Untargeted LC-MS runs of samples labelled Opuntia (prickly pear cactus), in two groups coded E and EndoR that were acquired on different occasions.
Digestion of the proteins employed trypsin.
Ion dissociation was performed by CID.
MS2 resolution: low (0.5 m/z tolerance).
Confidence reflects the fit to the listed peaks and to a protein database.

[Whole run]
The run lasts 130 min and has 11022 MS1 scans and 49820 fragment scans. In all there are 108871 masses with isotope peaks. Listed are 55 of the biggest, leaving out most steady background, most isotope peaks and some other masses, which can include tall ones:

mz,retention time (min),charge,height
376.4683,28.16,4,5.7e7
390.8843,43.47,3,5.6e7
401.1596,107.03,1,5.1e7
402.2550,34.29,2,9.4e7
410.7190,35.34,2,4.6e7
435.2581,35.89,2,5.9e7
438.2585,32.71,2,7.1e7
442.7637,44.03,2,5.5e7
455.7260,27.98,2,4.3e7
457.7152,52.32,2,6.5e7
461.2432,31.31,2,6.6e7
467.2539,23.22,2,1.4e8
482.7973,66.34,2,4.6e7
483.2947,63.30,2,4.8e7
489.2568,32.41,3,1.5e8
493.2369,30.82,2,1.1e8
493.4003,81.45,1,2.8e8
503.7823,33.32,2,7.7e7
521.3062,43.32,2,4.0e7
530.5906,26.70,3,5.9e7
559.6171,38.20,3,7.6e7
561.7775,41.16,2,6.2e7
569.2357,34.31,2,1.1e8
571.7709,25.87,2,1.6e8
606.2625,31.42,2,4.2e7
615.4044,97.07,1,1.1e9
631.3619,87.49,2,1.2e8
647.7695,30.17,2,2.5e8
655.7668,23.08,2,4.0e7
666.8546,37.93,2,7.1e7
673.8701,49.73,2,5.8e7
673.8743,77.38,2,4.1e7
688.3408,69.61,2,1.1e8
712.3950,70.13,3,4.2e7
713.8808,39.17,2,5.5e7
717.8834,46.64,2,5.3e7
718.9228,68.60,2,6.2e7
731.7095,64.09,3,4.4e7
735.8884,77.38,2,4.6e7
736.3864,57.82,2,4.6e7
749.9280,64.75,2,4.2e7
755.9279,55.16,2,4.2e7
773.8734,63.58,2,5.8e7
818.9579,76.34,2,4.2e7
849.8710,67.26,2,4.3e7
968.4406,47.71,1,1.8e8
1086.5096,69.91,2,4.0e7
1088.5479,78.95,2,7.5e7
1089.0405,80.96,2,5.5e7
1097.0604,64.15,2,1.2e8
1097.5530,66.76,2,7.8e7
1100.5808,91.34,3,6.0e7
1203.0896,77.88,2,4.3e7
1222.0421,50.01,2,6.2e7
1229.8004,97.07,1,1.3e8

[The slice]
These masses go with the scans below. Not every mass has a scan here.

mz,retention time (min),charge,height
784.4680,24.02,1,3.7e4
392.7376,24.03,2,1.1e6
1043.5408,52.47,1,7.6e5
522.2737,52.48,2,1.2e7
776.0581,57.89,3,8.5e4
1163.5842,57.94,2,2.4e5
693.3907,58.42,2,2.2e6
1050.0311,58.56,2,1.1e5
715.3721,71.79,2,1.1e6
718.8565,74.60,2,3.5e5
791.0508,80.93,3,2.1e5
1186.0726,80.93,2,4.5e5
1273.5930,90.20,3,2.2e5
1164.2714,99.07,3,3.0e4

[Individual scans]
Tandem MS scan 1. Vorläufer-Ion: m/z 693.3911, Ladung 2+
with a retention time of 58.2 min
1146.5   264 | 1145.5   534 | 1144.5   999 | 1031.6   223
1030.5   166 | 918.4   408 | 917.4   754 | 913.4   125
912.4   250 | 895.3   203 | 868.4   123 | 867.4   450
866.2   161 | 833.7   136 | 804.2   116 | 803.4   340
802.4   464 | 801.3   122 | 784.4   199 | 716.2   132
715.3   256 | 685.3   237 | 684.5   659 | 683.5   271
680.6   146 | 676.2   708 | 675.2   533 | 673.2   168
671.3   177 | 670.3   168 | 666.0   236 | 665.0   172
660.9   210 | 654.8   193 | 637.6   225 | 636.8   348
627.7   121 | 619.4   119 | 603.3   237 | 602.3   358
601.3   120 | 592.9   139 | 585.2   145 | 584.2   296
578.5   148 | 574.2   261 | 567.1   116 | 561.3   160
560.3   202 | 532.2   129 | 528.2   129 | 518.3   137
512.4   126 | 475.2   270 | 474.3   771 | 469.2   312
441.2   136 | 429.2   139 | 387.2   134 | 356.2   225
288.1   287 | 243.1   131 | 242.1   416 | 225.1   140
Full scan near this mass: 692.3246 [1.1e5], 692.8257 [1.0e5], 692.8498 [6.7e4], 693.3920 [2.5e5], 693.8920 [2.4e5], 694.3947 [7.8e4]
Match: IQNLDSLQSVLR
Confidence: 99%
Fragment matches:
1146.5   264 (?) | 1145.5   534 (y10 isotope) | 1144.5   999 (y10) | 1031.6   223 (?)
1030.5   166 (y9) | 918.4   408 (y8 isotope) | 917.4   754 (y8) | 913.4   125 (b8 isotope)
912.4   250 (b8) | 895.3   203 (b8-NH3) | 868.4   123 (?) | 867.4   450 (?)
866.2   161 (?) | 833.7   136 (?) | 804.2   116 (?) | 803.4   340 (?)
802.4   464 (y7) | 801.3   122 (?) | 784.4   199 (b7 or y7-H2O) | 716.2   132 (y6 isotope)
715.3   256 (y6) | 685.3   237 (?) | 684.5   659 (prec-H2O²⁺) | 683.5   271 (?)
680.6   146 (?) | 676.2   708 (?) | 675.2   533 (?) | 673.2   168 (?)
671.3   177 (b6) | 670.3   168 (?) | 666.0   236 (?) | 665.0   172 (?)
660.9   210 (?) | 654.8   193 (?) | 637.6   225 (?) | 636.8   348 (y11²⁺)
627.7   121 (?) | 619.4   119 (?) | 603.3   237 (?) | 602.3   358 (y5)
601.3   120 (?) | 592.9   139 (?) | 585.2   145 (?) | 584.2   296 (b5)
578.5   148 (?) | 574.2   261 (?) | 567.1   116 (b5-NH3) | 561.3   160 (?)
560.3   202 (?) | 532.2   129 (?) | 528.2   129 (?) | 518.3   137 (?)
512.4   126 (?) | 475.2   270 (y4 isotope) | 474.3   771 (y4) | 469.2   312 (b4)
441.2   136 (a4) | 429.2   139 (?) | 387.2   134 (y3) | 356.2   225 (b3)
288.1   287 (y2) | 243.1   131 (?) | 242.1   416 (b2) | 225.1   140 (b2-NH3)

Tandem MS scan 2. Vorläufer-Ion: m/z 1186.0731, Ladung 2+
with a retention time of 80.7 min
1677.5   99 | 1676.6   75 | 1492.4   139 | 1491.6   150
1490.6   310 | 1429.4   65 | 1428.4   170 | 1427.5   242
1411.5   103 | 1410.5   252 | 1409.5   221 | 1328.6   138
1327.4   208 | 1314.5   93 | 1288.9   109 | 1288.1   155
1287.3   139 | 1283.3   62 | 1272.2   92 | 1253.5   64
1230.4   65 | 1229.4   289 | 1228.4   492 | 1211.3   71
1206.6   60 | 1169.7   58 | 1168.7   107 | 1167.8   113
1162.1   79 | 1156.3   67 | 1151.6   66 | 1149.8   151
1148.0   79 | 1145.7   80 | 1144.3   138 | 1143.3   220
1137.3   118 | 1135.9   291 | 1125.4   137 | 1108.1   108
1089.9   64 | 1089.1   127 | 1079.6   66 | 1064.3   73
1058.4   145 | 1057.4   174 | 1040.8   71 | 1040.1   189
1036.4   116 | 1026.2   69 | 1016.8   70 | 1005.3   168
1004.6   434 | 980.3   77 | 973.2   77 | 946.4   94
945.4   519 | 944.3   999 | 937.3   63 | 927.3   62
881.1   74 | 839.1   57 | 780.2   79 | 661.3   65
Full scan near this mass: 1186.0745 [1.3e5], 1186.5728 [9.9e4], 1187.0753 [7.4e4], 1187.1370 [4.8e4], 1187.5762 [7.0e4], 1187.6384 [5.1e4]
Match: EYAPSFSVYVGNLPWNVDSAR
Confidence: 90%
Fragment matches:
1677.5   99 (?) | 1676.6   75 (y15) | 1492.4   139 (?) | 1491.6   150 (y13 isotope)
1490.6   310 (y13) | 1429.4   65 (?) | 1428.4   170 (b13 isotope) | 1427.5   242 (b13)
1411.5   103 (b13-NH3 isotope) | 1410.5   252 (b13-NH3) | 1409.5   221 (b13-H2O) | 1328.6   138 (y12 isotope)
1327.4   208 (y12) | 1314.5   93 (b12) | 1288.9   109 (?) | 1288.1   155 (?)
1287.3   139 (?) | 1283.3   62 (?) | 1272.2   92 (?) | 1253.5   64 (?)
1230.4   65 (?) | 1229.4   289 (y11 isotope) | 1228.4   492 (y11) | 1211.3   71 (y11-NH3)
1206.6   60 (?) | 1169.7   58 (?) | 1168.7   107 (?) | 1167.8   113 (?)
1162.1   79 (?) | 1156.3   67 (?) | 1151.6   66 (?) | 1149.8   151 (?)
1148.0   79 (?) | 1145.7   80 (?) | 1144.3   138 (b10 isotope) | 1143.3   220 (b10)
1137.3   118 (?) | 1135.9   291 (?) | 1125.4   137 (b10-H2O) | 1108.1   108 (?)
1089.9   64 (?) | 1089.1   127 (?) | 1079.6   66 (?) | 1064.3   73 (?)
1058.4   145 (y9 isotope) | 1057.4   174 (y9) | 1040.8   71 (?) | 1040.1   189 (y19²⁺)
1036.4   116 (?) | 1026.2   69 (b9-H2O) | 1016.8   70 (?) | 1005.3   168 (?)
1004.6   434 (y18²⁺) | 980.3   77 (?) | 973.2   77 (?) | 946.4   94 (?)
945.4   519 (y8 isotope) | 944.3   999 (y8) | 937.3   63 (?) | 927.3   62 (y8-NH3)
881.1   74 (b8) | 839.1   57 (?) | 780.2   79 (?) | 661.3   65 (y6)

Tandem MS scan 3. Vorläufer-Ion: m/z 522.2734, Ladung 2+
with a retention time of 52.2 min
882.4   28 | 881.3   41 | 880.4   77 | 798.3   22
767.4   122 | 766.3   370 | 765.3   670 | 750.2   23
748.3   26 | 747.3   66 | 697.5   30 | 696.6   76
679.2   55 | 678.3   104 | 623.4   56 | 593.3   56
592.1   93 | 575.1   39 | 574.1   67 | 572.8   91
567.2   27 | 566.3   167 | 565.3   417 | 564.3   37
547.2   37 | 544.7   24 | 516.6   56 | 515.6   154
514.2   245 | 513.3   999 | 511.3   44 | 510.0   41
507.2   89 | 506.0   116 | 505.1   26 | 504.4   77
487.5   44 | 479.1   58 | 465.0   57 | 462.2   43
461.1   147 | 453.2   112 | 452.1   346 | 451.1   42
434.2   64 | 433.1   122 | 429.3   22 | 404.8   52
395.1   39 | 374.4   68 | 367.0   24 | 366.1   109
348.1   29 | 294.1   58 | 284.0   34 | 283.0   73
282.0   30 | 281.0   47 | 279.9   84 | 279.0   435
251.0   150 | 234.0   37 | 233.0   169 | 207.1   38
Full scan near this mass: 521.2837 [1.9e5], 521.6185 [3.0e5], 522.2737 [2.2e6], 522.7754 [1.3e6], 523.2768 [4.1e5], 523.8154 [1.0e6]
Match: YDSILGTFK
Confidence: 99%
Fragment matches:
882.4   28 (?) | 881.3   41 (y8 isotope) | 880.4   77 (y8) | 798.3   22 (?)
767.4   122 (?) | 766.3   370 (y7 isotope) | 765.3   670 (y7) | 750.2   23 (b7)
748.3   26 (?) | 747.3   66 (y7-H2O) | 697.5   30 (?) | 696.6   76 (?)
679.2   55 (y6 isotope) | 678.3   104 (y6) | 623.4   56 (?) | 593.3   56 (?)
592.1   93 (b5) | 575.1   39 (?) | 574.1   67 (b5-H2O) | 572.8   91 (?)
567.2   27 (?) | 566.3   167 (y5 isotope) | 565.3   417 (y5) | 564.3   37 (?)
547.2   37 (y5-H2O) | 544.7   24 (?) | 516.6   56 (?) | 515.6   154 (?)
514.2   245 (?) | 513.3   999 (prec-H2O²⁺) | 511.3   44 (?) | 510.0   41 (?)
507.2   89 (?) | 506.0   116 (?) | 505.1   26 (?) | 504.4   77 (?)
487.5   44 (?) | 479.1   58 (b4) | 465.0   57 (?) | 462.2   43 (b4-H2O isotope)
461.1   147 (b4-H2O) | 453.2   112 (y4 isotope) | 452.1   346 (y4) | 451.1   42 (?)
434.2   64 (?) | 433.1   122 (?) | 429.3   22 (?) | 404.8   52 (?)
395.1   39 (y3) | 374.4   68 (?) | 367.0   24 (b3 isotope) | 366.1   109 (b3)
348.1   29 (b3-H2O) | 294.1   58 (y2) | 284.0   34 (?) | 283.0   73 (?)
282.0   30 (?) | 281.0   47 (?) | 279.9   84 (?) | 279.0   435 (b2)
251.0   150 (a2) | 234.0   37 (?) | 233.0   169 (?) | 207.1   38 (?)

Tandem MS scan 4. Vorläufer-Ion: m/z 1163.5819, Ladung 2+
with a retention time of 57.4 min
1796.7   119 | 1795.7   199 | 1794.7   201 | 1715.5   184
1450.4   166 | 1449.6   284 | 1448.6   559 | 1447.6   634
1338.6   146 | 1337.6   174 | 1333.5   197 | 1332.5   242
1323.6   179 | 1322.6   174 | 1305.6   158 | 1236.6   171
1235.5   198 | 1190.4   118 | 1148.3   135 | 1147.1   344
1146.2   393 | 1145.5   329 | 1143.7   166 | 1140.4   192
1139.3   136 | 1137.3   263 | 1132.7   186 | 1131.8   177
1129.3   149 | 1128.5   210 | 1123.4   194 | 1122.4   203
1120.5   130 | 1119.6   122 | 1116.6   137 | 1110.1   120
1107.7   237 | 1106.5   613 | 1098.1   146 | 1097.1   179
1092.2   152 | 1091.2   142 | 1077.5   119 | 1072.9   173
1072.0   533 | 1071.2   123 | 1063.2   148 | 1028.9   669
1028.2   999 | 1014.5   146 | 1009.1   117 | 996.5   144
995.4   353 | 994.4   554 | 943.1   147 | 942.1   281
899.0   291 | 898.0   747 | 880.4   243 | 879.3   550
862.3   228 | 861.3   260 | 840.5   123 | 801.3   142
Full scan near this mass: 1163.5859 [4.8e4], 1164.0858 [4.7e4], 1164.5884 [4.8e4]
Match: ALSPYPSYPDLKPPTSPSPSQP
Confidence: 90%
Fragment matches:
1796.7   119 (?) | 1795.7   199 (y17 isotope) | 1794.7   201 (y17) | 1715.5   184 (?)
1450.4   166 (?) | 1449.6   284 (?) | 1448.6   559 (y14 isotope) | 1447.6   634 (y14)
1338.6   146 (?) | 1337.6   174 (?) | 1333.5   197 (?) | 1332.5   242 (b12)
1323.6   179 (?) | 1322.6   174 (?) | 1305.6   158 (?) | 1236.6   171 (y12 isotope)
1235.5   198 (y12) | 1190.4   118 (?) | 1148.3   135 (?) | 1147.1   344 (?)
1146.2   393 (?) | 1145.5   329 (?) | 1143.7   166 (?) | 1140.4   192 (?)
1139.3   136 (?) | 1137.3   263 (?) | 1132.7   186 (?) | 1131.8   177 (?)
1129.3   149 (?) | 1128.5   210 (?) | 1123.4   194 (?) | 1122.4   203 (y11)
1120.5   130 (?) | 1119.6   122 (?) | 1116.6   137 (?) | 1110.1   120 (?)
1107.7   237 (?) | 1106.5   613 (b21²⁺) | 1098.1   146 (?) | 1097.1   179 (?)
1092.2   152 (?) | 1091.2   142 (?) | 1077.5   119 (?) | 1072.9   173 (?)
1072.0   533 (y20²⁺) | 1071.2   123 (?) | 1063.2   148 (?) | 1028.9   669 (?)
1028.2   999 (y19²⁺) | 1014.5   146 (?) | 1009.1   117 (?) | 996.5   144 (?)
995.4   353 (y10 isotope) | 994.4   554 (y10) | 943.1   147 (?) | 942.1   281 (?)
899.0   291 (?) | 898.0   747 (y17²⁺) | 880.4   243 (b8 isotope) | 879.3   550 (b8)
862.3   228 (?) | 861.3   260 (b8-H2O) | 840.5   123 (?) | 801.3   142 (?)

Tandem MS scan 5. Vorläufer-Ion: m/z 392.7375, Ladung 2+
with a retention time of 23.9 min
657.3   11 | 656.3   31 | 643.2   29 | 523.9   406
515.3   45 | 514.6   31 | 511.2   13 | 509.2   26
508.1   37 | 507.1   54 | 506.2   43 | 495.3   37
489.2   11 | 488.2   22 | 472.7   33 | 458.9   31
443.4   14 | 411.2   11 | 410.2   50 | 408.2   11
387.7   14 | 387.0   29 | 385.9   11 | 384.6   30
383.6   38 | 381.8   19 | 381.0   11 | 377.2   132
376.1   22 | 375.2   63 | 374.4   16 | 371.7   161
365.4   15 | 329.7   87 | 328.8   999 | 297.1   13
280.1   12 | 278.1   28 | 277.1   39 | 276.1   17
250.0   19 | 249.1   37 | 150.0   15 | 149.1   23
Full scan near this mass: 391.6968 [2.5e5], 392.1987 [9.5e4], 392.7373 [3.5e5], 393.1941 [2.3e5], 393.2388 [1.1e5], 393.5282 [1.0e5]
Match: GAPALVTR
Confidence: 99%
Fragment matches:
657.3   11 (y6 isotope) | 656.3   31 (y6) | 643.2   29 (?) | 523.9   406 (?)
515.3   45 (?) | 514.6   31 (?) | 511.2   13 (?) | 509.2   26 (?)
508.1   37 (?) | 507.1   54 (?) | 506.2   43 (?) | 495.3   37 (?)
489.2   11 (?) | 488.2   22 (y4) | 472.7   33 (?) | 458.9   31 (?)
443.4   14 (?) | 411.2   11 (b5 isotope) | 410.2   50 (b5) | 408.2   11 (?)
387.7   14 (?) | 387.0   29 (?) | 385.9   11 (?) | 384.6   30 (?)
383.6   38 (prec-H2O²⁺) | 381.8   19 (?) | 381.0   11 (?) | 377.2   132 (?)
376.1   22 (y3 isotope) | 375.2   63 (y3) | 374.4   16 (?) | 371.7   161 (?)
365.4   15 (?) | 329.7   87 (?) | 328.8   999 (y6²⁺) | 297.1   13 (?)
280.1   12 (?) | 278.1   28 (?) | 277.1   39 (?) | 276.1   17 (?)
250.0   19 (?) | 249.1   37 (?) | 150.0   15 (?) | 149.1   23 (?)

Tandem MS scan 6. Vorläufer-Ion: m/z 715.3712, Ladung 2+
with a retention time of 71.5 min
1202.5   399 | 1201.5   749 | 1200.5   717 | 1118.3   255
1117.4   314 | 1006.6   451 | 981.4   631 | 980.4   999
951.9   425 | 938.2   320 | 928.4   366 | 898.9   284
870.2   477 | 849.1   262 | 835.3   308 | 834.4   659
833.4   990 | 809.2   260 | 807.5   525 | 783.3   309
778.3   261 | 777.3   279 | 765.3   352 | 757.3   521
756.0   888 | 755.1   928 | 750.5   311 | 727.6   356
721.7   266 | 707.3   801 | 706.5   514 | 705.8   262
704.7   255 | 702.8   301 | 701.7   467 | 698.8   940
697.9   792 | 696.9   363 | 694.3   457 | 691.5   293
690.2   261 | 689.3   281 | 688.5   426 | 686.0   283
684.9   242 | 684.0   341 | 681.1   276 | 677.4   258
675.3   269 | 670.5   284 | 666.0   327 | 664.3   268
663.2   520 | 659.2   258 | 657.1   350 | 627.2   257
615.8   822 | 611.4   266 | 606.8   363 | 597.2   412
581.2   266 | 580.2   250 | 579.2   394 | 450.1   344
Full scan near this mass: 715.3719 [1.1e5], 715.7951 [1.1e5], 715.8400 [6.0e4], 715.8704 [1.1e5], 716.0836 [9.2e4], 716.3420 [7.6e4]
Match: TQGYFPIDFTLK
Confidence: 90%
Fragment matches:
1202.5   399 (?) | 1201.5   749 (?) | 1200.5   717 (y10) | 1118.3   255 (?)
1117.4   314 (?) | 1006.6   451 (?) | 981.4   631 (y8 isotope) | 980.4   999 (y8)
951.9   425 (?) | 938.2   320 (?) | 928.4   366 (?) | 898.9   284 (?)
870.2   477 (?) | 849.1   262 (?) | 835.3   308 (?) | 834.4   659 (y7 isotope)
833.4   990 (y7) | 809.2   260 (?) | 807.5   525 (?) | 783.3   309 (?)
778.3   261 (?) | 777.3   279 (?) | 765.3   352 (?) | 757.3   521 (?)
756.0   888 (?) | 755.1   928 (?) | 750.5   311 (?) | 727.6   356 (?)
721.7   266 (?) | 707.3   801 (?) | 706.5   514 (prec-H2O²⁺) | 705.8   262 (?)
704.7   255 (?) | 702.8   301 (?) | 701.7   467 (?) | 698.8   940 (?)
697.9   792 (?) | 696.9   363 (?) | 694.3   457 (b6) | 691.5   293 (?)
690.2   261 (?) | 689.3   281 (?) | 688.5   426 (?) | 686.0   283 (?)
684.9   242 (?) | 684.0   341 (?) | 681.1   276 (?) | 677.4   258 (?)
675.3   269 (?) | 670.5   284 (?) | 666.0   327 (?) | 664.3   268 (?)
663.2   520 (?) | 659.2   258 (?) | 657.1   350 (?) | 627.2   257 (?)
615.8   822 (?) | 611.4   266 (?) | 606.8   363 (?) | 597.2   412 (b5)
581.2   266 (?) | 580.2   250 (?) | 579.2   394 (b5-H2O) | 450.1   344 (b4)

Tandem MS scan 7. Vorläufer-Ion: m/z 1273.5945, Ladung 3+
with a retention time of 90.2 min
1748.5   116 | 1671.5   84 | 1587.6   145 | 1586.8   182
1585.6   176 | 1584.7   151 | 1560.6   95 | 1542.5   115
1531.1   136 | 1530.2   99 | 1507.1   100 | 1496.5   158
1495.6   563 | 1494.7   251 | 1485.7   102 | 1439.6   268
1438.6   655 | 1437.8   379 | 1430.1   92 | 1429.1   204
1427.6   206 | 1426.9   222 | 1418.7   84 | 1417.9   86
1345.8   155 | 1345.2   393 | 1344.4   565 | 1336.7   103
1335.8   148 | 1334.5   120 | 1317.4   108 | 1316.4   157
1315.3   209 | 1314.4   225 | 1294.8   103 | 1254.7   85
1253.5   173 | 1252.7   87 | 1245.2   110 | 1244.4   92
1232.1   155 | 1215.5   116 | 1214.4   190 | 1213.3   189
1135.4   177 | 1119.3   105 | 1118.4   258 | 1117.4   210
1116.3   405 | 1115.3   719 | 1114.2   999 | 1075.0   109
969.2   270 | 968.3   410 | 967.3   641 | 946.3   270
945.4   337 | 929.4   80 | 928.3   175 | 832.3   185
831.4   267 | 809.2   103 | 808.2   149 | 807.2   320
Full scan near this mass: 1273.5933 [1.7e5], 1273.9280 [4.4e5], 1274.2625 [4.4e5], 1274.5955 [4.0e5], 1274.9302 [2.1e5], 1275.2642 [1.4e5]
Match: VFADTLLANPDAENIYTSNVEGGLTVFC[+57.0215]PMDDAMK
Confidence: 90%
Fragment matches:
1748.5   116 (?) | 1671.5   84 (?) | 1587.6   145 (?) | 1586.8   182 (?)
1585.6   176 (b15 isotope) | 1584.7   151 (b15) | 1560.6   95 (?) | 1542.5   115 (?)
1531.1   136 (?) | 1530.2   99 (y28²⁺) | 1507.1   100 (b28²⁺) | 1496.5   158 (?)
1495.6   563 (?) | 1494.7   251 (y27²⁺) | 1485.7   102 (?) | 1439.6   268 (?)
1438.6   655 (?) | 1437.8   379 (y26²⁺) | 1430.1   92 (?) | 1429.1   204 (?)
1427.6   206 (?) | 1426.9   222 (b27²⁺) | 1418.7   84 (?) | 1417.9   86 (?)
1345.8   155 (?) | 1345.2   393 (?) | 1344.4   565 (b26-H2O²⁺) | 1336.7   103 (?)
1335.8   148 (?) | 1334.5   120 (?) | 1317.4   108 (?) | 1316.4   157 (?)
1315.3   209 (y11 isotope) | 1314.4   225 (y11) | 1294.8   103 (?) | 1254.7   85 (?)
1253.5   173 (b24²⁺) | 1252.7   87 (?) | 1245.2   110 (?) | 1244.4   92 (?)
1232.1   155 (?) | 1215.5   116 (?) | 1214.4   190 (?) | 1213.3   189 (y10)
1135.4   177 (?) | 1119.3   105 (?) | 1118.4   258 (y20²⁺) | 1117.4   210 (?)
1116.3   405 (?) | 1115.3   719 (y9 isotope) | 1114.2   999 (y9) | 1075.0   109 (b20²⁺)
969.2   270 (?) | 968.3   410 (y8 isotope) | 967.3   641 (y8) | 946.3   270 (?)
945.4   337 (b9) | 929.4   80 (?) | 928.3   175 (?) | 832.3   185 (b8 isotope)
831.4   267 (b8) | 809.2   103 (?) | 808.2   149 (y7 isotope) | 807.2   320 (y7)

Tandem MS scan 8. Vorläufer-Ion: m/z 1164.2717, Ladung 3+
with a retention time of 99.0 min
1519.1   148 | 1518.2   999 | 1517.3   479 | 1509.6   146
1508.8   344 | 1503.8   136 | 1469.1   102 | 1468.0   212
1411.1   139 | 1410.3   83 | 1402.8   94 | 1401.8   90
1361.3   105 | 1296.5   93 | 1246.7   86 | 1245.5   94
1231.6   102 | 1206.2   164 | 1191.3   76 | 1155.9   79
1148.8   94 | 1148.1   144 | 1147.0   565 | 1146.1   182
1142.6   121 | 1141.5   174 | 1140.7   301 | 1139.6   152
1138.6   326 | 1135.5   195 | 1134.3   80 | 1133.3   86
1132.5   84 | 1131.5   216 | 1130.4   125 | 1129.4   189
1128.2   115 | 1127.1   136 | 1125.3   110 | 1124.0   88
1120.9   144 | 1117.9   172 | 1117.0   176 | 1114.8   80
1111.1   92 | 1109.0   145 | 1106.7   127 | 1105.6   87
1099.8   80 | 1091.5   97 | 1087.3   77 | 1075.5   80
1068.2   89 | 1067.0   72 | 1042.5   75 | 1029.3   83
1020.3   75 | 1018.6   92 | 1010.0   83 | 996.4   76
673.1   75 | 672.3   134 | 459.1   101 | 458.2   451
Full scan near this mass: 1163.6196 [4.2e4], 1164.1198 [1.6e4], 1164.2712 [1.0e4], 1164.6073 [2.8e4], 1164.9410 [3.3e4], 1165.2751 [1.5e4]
Match: SRPFSETLVEVLYNINEQLQTEDIDVPLTK
Confidence: 90%
Fragment matches:
1519.1   148 (?) | 1518.2   999 (?) | 1517.3   479 (b26²⁺) | 1509.6   146 (?)
1508.8   344 (?) | 1503.8   136 (b13-H2O) | 1469.1   102 (?) | 1468.0   212 (b25²⁺)
1411.1   139 (?) | 1410.3   83 (b24²⁺) | 1402.8   94 (?) | 1401.8   90 (?)
1361.3   105 (?) | 1296.5   93 (b22²⁺) | 1246.7   86 (b11 isotope) | 1245.5   94 (b11)
1231.6   102 (b21²⁺) | 1206.2   164 (?) | 1191.3   76 (?) | 1155.9   79 (?)
1148.8   94 (?) | 1148.1   144 (?) | 1147.0   565 (?) | 1146.1   182 (?)
1142.6   121 (?) | 1141.5   174 (?) | 1140.7   301 (?) | 1139.6   152 (?)
1138.6   326 (?) | 1135.5   195 (y29³⁺) | 1134.3   80 (?) | 1133.3   86 (?)
1132.5   84 (?) | 1131.5   216 (?) | 1130.4   125 (?) | 1129.4   189 (?)
1128.2   115 (?) | 1127.1   136 (?) | 1125.3   110 (?) | 1124.0   88 (y19²⁺)
1120.9   144 (?) | 1117.9   172 (?) | 1117.0   176 (b19²⁺) | 1114.8   80 (y19-H2O²⁺)
1111.1   92 (?) | 1109.0   145 (?) | 1106.7   127 (?) | 1105.6   87 (?)
1099.8   80 (?) | 1091.5   97 (?) | 1087.3   77 (?) | 1075.5   80 (?)
1068.2   89 (?) | 1067.0   72 (y18²⁺) | 1042.5   75 (?) | 1029.3   83 (?)
1020.3   75 (?) | 1018.6   92 (?) | 1010.0   83 (?) | 996.4   76 (b17²⁺)
673.1   75 (y6 isotope) | 672.3   134 (y6) | 459.1   101 (y4 isotope) | 458.2   451 (y4)

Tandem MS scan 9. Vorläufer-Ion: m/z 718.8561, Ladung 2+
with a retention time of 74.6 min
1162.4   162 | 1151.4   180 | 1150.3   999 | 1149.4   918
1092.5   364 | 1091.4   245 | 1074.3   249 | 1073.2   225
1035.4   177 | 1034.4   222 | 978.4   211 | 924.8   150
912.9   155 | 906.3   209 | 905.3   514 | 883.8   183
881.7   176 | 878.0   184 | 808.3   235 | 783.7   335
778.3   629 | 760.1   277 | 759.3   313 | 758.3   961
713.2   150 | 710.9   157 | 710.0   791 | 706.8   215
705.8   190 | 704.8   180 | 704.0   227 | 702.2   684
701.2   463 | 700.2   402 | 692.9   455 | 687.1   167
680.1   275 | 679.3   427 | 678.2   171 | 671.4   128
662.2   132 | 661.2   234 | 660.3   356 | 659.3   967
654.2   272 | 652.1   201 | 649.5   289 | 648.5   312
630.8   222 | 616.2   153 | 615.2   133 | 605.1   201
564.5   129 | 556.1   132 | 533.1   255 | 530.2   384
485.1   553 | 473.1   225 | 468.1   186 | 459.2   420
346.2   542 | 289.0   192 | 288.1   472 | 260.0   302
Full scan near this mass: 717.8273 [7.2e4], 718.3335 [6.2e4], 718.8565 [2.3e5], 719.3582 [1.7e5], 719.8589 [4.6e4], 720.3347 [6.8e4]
Match: TWDEFVEALAQK
Confidence: 99%
Fragment matches:
1162.4   162 (b10) | 1151.4   180 (?) | 1150.3   999 (?) | 1149.4   918 (y10)
1092.5   364 (?) | 1091.4   245 (b9) | 1074.3   249 (?) | 1073.2   225 (?)
1035.4   177 (y9 isotope) | 1034.4   222 (y9) | 978.4   211 (b8) | 924.8   150 (?)
912.9   155 (?) | 906.3   209 (y8 isotope) | 905.3   514 (y8) | 883.8   183 (?)
881.7   176 (?) | 878.0   184 (?) | 808.3   235 (?) | 783.7   335 (?)
778.3   629 (b6) | 760.1   277 (?) | 759.3   313 (y7 isotope) | 758.3   961 (y7)
713.2   150 (?) | 710.9   157 (?) | 710.0   791 (prec-H2O²⁺) | 706.8   215 (?)
705.8   190 (?) | 704.8   180 (?) | 704.0   227 (?) | 702.2   684 (?)
701.2   463 (?) | 700.2   402 (?) | 692.9   455 (?) | 687.1   167 (?)
680.1   275 (?) | 679.3   427 (b5) | 678.2   171 (?) | 671.4   128 (?)
662.2   132 (?) | 661.2   234 (?) | 660.3   356 (y6 isotope) | 659.3   967 (y6)
654.2   272 (?) | 652.1   201 (?) | 649.5   289 (?) | 648.5   312 (?)
630.8   222 (?) | 616.2   153 (?) | 615.2   133 (?) | 605.1   201 (?)
564.5   129 (?) | 556.1   132 (?) | 533.1   255 (?) | 530.2   384 (y5)
485.1   553 (?) | 473.1   225 (?) | 468.1   186 (?) | 459.2   420 (y4)
346.2   542 (y3) | 289.0   192 (?) | 288.1   472 (b2) | 260.0   302 (a2)

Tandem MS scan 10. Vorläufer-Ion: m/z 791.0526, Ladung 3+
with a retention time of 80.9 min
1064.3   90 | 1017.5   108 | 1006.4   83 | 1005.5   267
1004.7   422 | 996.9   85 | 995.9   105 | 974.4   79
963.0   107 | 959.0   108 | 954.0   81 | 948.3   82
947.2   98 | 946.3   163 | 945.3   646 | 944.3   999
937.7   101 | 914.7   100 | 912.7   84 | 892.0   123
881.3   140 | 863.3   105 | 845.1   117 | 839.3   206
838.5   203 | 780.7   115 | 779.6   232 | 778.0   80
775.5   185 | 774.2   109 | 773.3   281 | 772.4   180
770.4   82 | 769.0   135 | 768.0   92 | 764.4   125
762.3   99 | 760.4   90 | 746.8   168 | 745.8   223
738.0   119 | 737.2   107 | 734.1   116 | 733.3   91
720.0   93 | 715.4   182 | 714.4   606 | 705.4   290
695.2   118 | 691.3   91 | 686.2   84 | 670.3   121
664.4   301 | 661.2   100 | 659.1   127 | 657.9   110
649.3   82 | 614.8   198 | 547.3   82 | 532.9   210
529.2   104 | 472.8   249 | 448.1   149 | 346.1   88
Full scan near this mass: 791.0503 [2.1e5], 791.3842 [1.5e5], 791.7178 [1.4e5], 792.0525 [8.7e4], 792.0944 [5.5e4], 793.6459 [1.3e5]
The same neutral mass as scan 2, at another charge and at about the same time. Recurring here: that scan's b8, y6, y8 and y18²⁺.
Match: EYAPSFSVYVGNLPWNVDSAR
Confidence: 99%
Fragment matches:
1064.3   90 (?) | 1017.5   108 (?) | 1006.4   83 (?) | 1005.5   267 (?)
1004.7   422 (y18²⁺) | 996.9   85 (?) | 995.9   105 (?) | 974.4   79 (?)
963.0   107 (?) | 959.0   108 (?) | 954.0   81 (?) | 948.3   82 (?)
947.2   98 (?) | 946.3   163 (?) | 945.3   646 (y8 isotope) | 944.3   999 (y8)
937.7   101 (?) | 914.7   100 (?) | 912.7   84 (?) | 892.0   123 (?)
881.3   140 (b8) | 863.3   105 (b8-H2O) | 845.1   117 (?) | 839.3   206 (?)
838.5   203 (?) | 780.7   115 (?) | 779.6   232 (?) | 778.0   80 (?)
775.5   185 (?) | 774.2   109 (?) | 773.3   281 (?) | 772.4   180 (?)
770.4   82 (?) | 769.0   135 (?) | 768.0   92 (?) | 764.4   125 (?)
762.3   99 (?) | 760.4   90 (?) | 746.8   168 (?) | 745.8   223 (y13²⁺)
738.0   119 (?) | 737.2   107 (?) | 734.1   116 (?) | 733.3   91 (?)
720.0   93 (?) | 715.4   182 (?) | 714.4   606 (b13²⁺) | 705.4   290 (?)
695.2   118 (b6) | 691.3   91 (?) | 686.2   84 (?) | 670.3   121 (?)
664.4   301 (y12²⁺) | 661.2   100 (y6) | 659.1   127 (?) | 657.9   110 (b12²⁺)
649.3   82 (?) | 614.8   198 (y11²⁺) | 547.3   82 (y5) | 532.9   210 (?)
529.2   104 (y5-H2O or y9²⁺) | 472.8   249 (?) | 448.1   149 (y4) | 346.1   88 (b3-H2O)

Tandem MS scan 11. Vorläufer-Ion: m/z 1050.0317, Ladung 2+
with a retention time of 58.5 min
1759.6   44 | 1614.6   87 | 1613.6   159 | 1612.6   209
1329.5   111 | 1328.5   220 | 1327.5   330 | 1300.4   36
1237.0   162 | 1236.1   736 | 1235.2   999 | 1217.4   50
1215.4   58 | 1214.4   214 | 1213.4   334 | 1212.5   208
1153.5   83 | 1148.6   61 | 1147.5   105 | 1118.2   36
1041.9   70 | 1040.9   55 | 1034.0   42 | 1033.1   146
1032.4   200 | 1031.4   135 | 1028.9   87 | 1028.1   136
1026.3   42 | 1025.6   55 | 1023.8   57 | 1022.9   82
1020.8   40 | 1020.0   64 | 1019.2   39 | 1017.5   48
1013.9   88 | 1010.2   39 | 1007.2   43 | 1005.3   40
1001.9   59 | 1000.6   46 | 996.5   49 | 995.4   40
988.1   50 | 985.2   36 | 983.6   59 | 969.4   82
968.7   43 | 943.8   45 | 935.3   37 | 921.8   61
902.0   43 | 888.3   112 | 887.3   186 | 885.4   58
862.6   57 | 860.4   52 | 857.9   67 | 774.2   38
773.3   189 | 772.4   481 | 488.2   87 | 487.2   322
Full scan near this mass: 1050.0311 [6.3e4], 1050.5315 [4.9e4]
Match: [+42.0106]-AARPTIMVTNDDGIDAAGLR
Confidence: 90%
Fragment matches:
1759.6   44 (?) | 1614.6   87 (?) | 1613.6   159 (b15 isotope) | 1612.6   209 (b15)
1329.5   111 (?) | 1328.5   220 (b12 isotope) | 1327.5   330 (b12) | 1300.4   36 (?)
1237.0   162 (?) | 1236.1   736 (?) | 1235.2   999 (?) | 1217.4   50 (y12)
1215.4   58 (?) | 1214.4   214 (?) | 1213.4   334 (?) | 1212.5   208 (b11)
1153.5   83 (?) | 1148.6   61 (?) | 1147.5   105 (?) | 1118.2   36 (?)
1041.9   70 (?) | 1040.9   55 (prec-H2O²⁺) | 1034.0   42 (?) | 1033.1   146 (?)
1032.4   200 (?) | 1031.4   135 (?) | 1028.9   87 (?) | 1028.1   136 (?)
1026.3   42 (?) | 1025.6   55 (?) | 1023.8   57 (?) | 1022.9   82 (?)
1020.8   40 (?) | 1020.0   64 (?) | 1019.2   39 (?) | 1017.5   48 (?)
1013.9   88 (?) | 1010.2   39 (?) | 1007.2   43 (?) | 1005.3   40 (?)
1001.9   59 (?) | 1000.6   46 (?) | 996.5   49 (?) | 995.4   40 (?)
988.1   50 (?) | 985.2   36 (?) | 983.6   59 (?) | 969.4   82 (?)
968.7   43 (?) | 943.8   45 (?) | 935.3   37 (?) | 921.8   61 (?)
902.0   43 (?) | 888.3   112 (y9 isotope) | 887.3   186 (y9) | 885.4   58 (?)
862.6   57 (?) | 860.4   52 (?) | 857.9   67 (?) | 774.2   38 (?)
773.3   189 (y8 isotope) | 772.4   481 (y8) | 488.2   87 (y5 isotope) | 487.2   322 (y5)

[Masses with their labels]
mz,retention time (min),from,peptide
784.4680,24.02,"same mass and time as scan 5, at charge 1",GAPALVTR
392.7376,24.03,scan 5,GAPALVTR
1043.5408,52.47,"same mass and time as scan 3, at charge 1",YDSILGTFK
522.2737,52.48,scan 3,YDSILGTFK
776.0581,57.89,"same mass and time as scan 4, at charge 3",ALSPYPSYPDLKPPTSPSPSQP
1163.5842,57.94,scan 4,ALSPYPSYPDLKPPTSPSPSQP
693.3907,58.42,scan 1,IQNLDSLQSVLR
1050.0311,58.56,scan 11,[+42.0106]-AARPTIMVTNDDGIDAAGLR
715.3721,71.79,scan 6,TQGYFPIDFTLK
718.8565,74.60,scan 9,TWDEFVEALAQK
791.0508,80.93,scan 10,EYAPSFSVYVGNLPWNVDSAR
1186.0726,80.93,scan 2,EYAPSFSVYVGNLPWNVDSAR
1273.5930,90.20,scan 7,VFADTLLANPDAENIYTSNVEGGLTVFC[+57.0215]PMDDAMK
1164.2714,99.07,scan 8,SRPFSETLVEVLYNINEQLQTEDIDVPLTK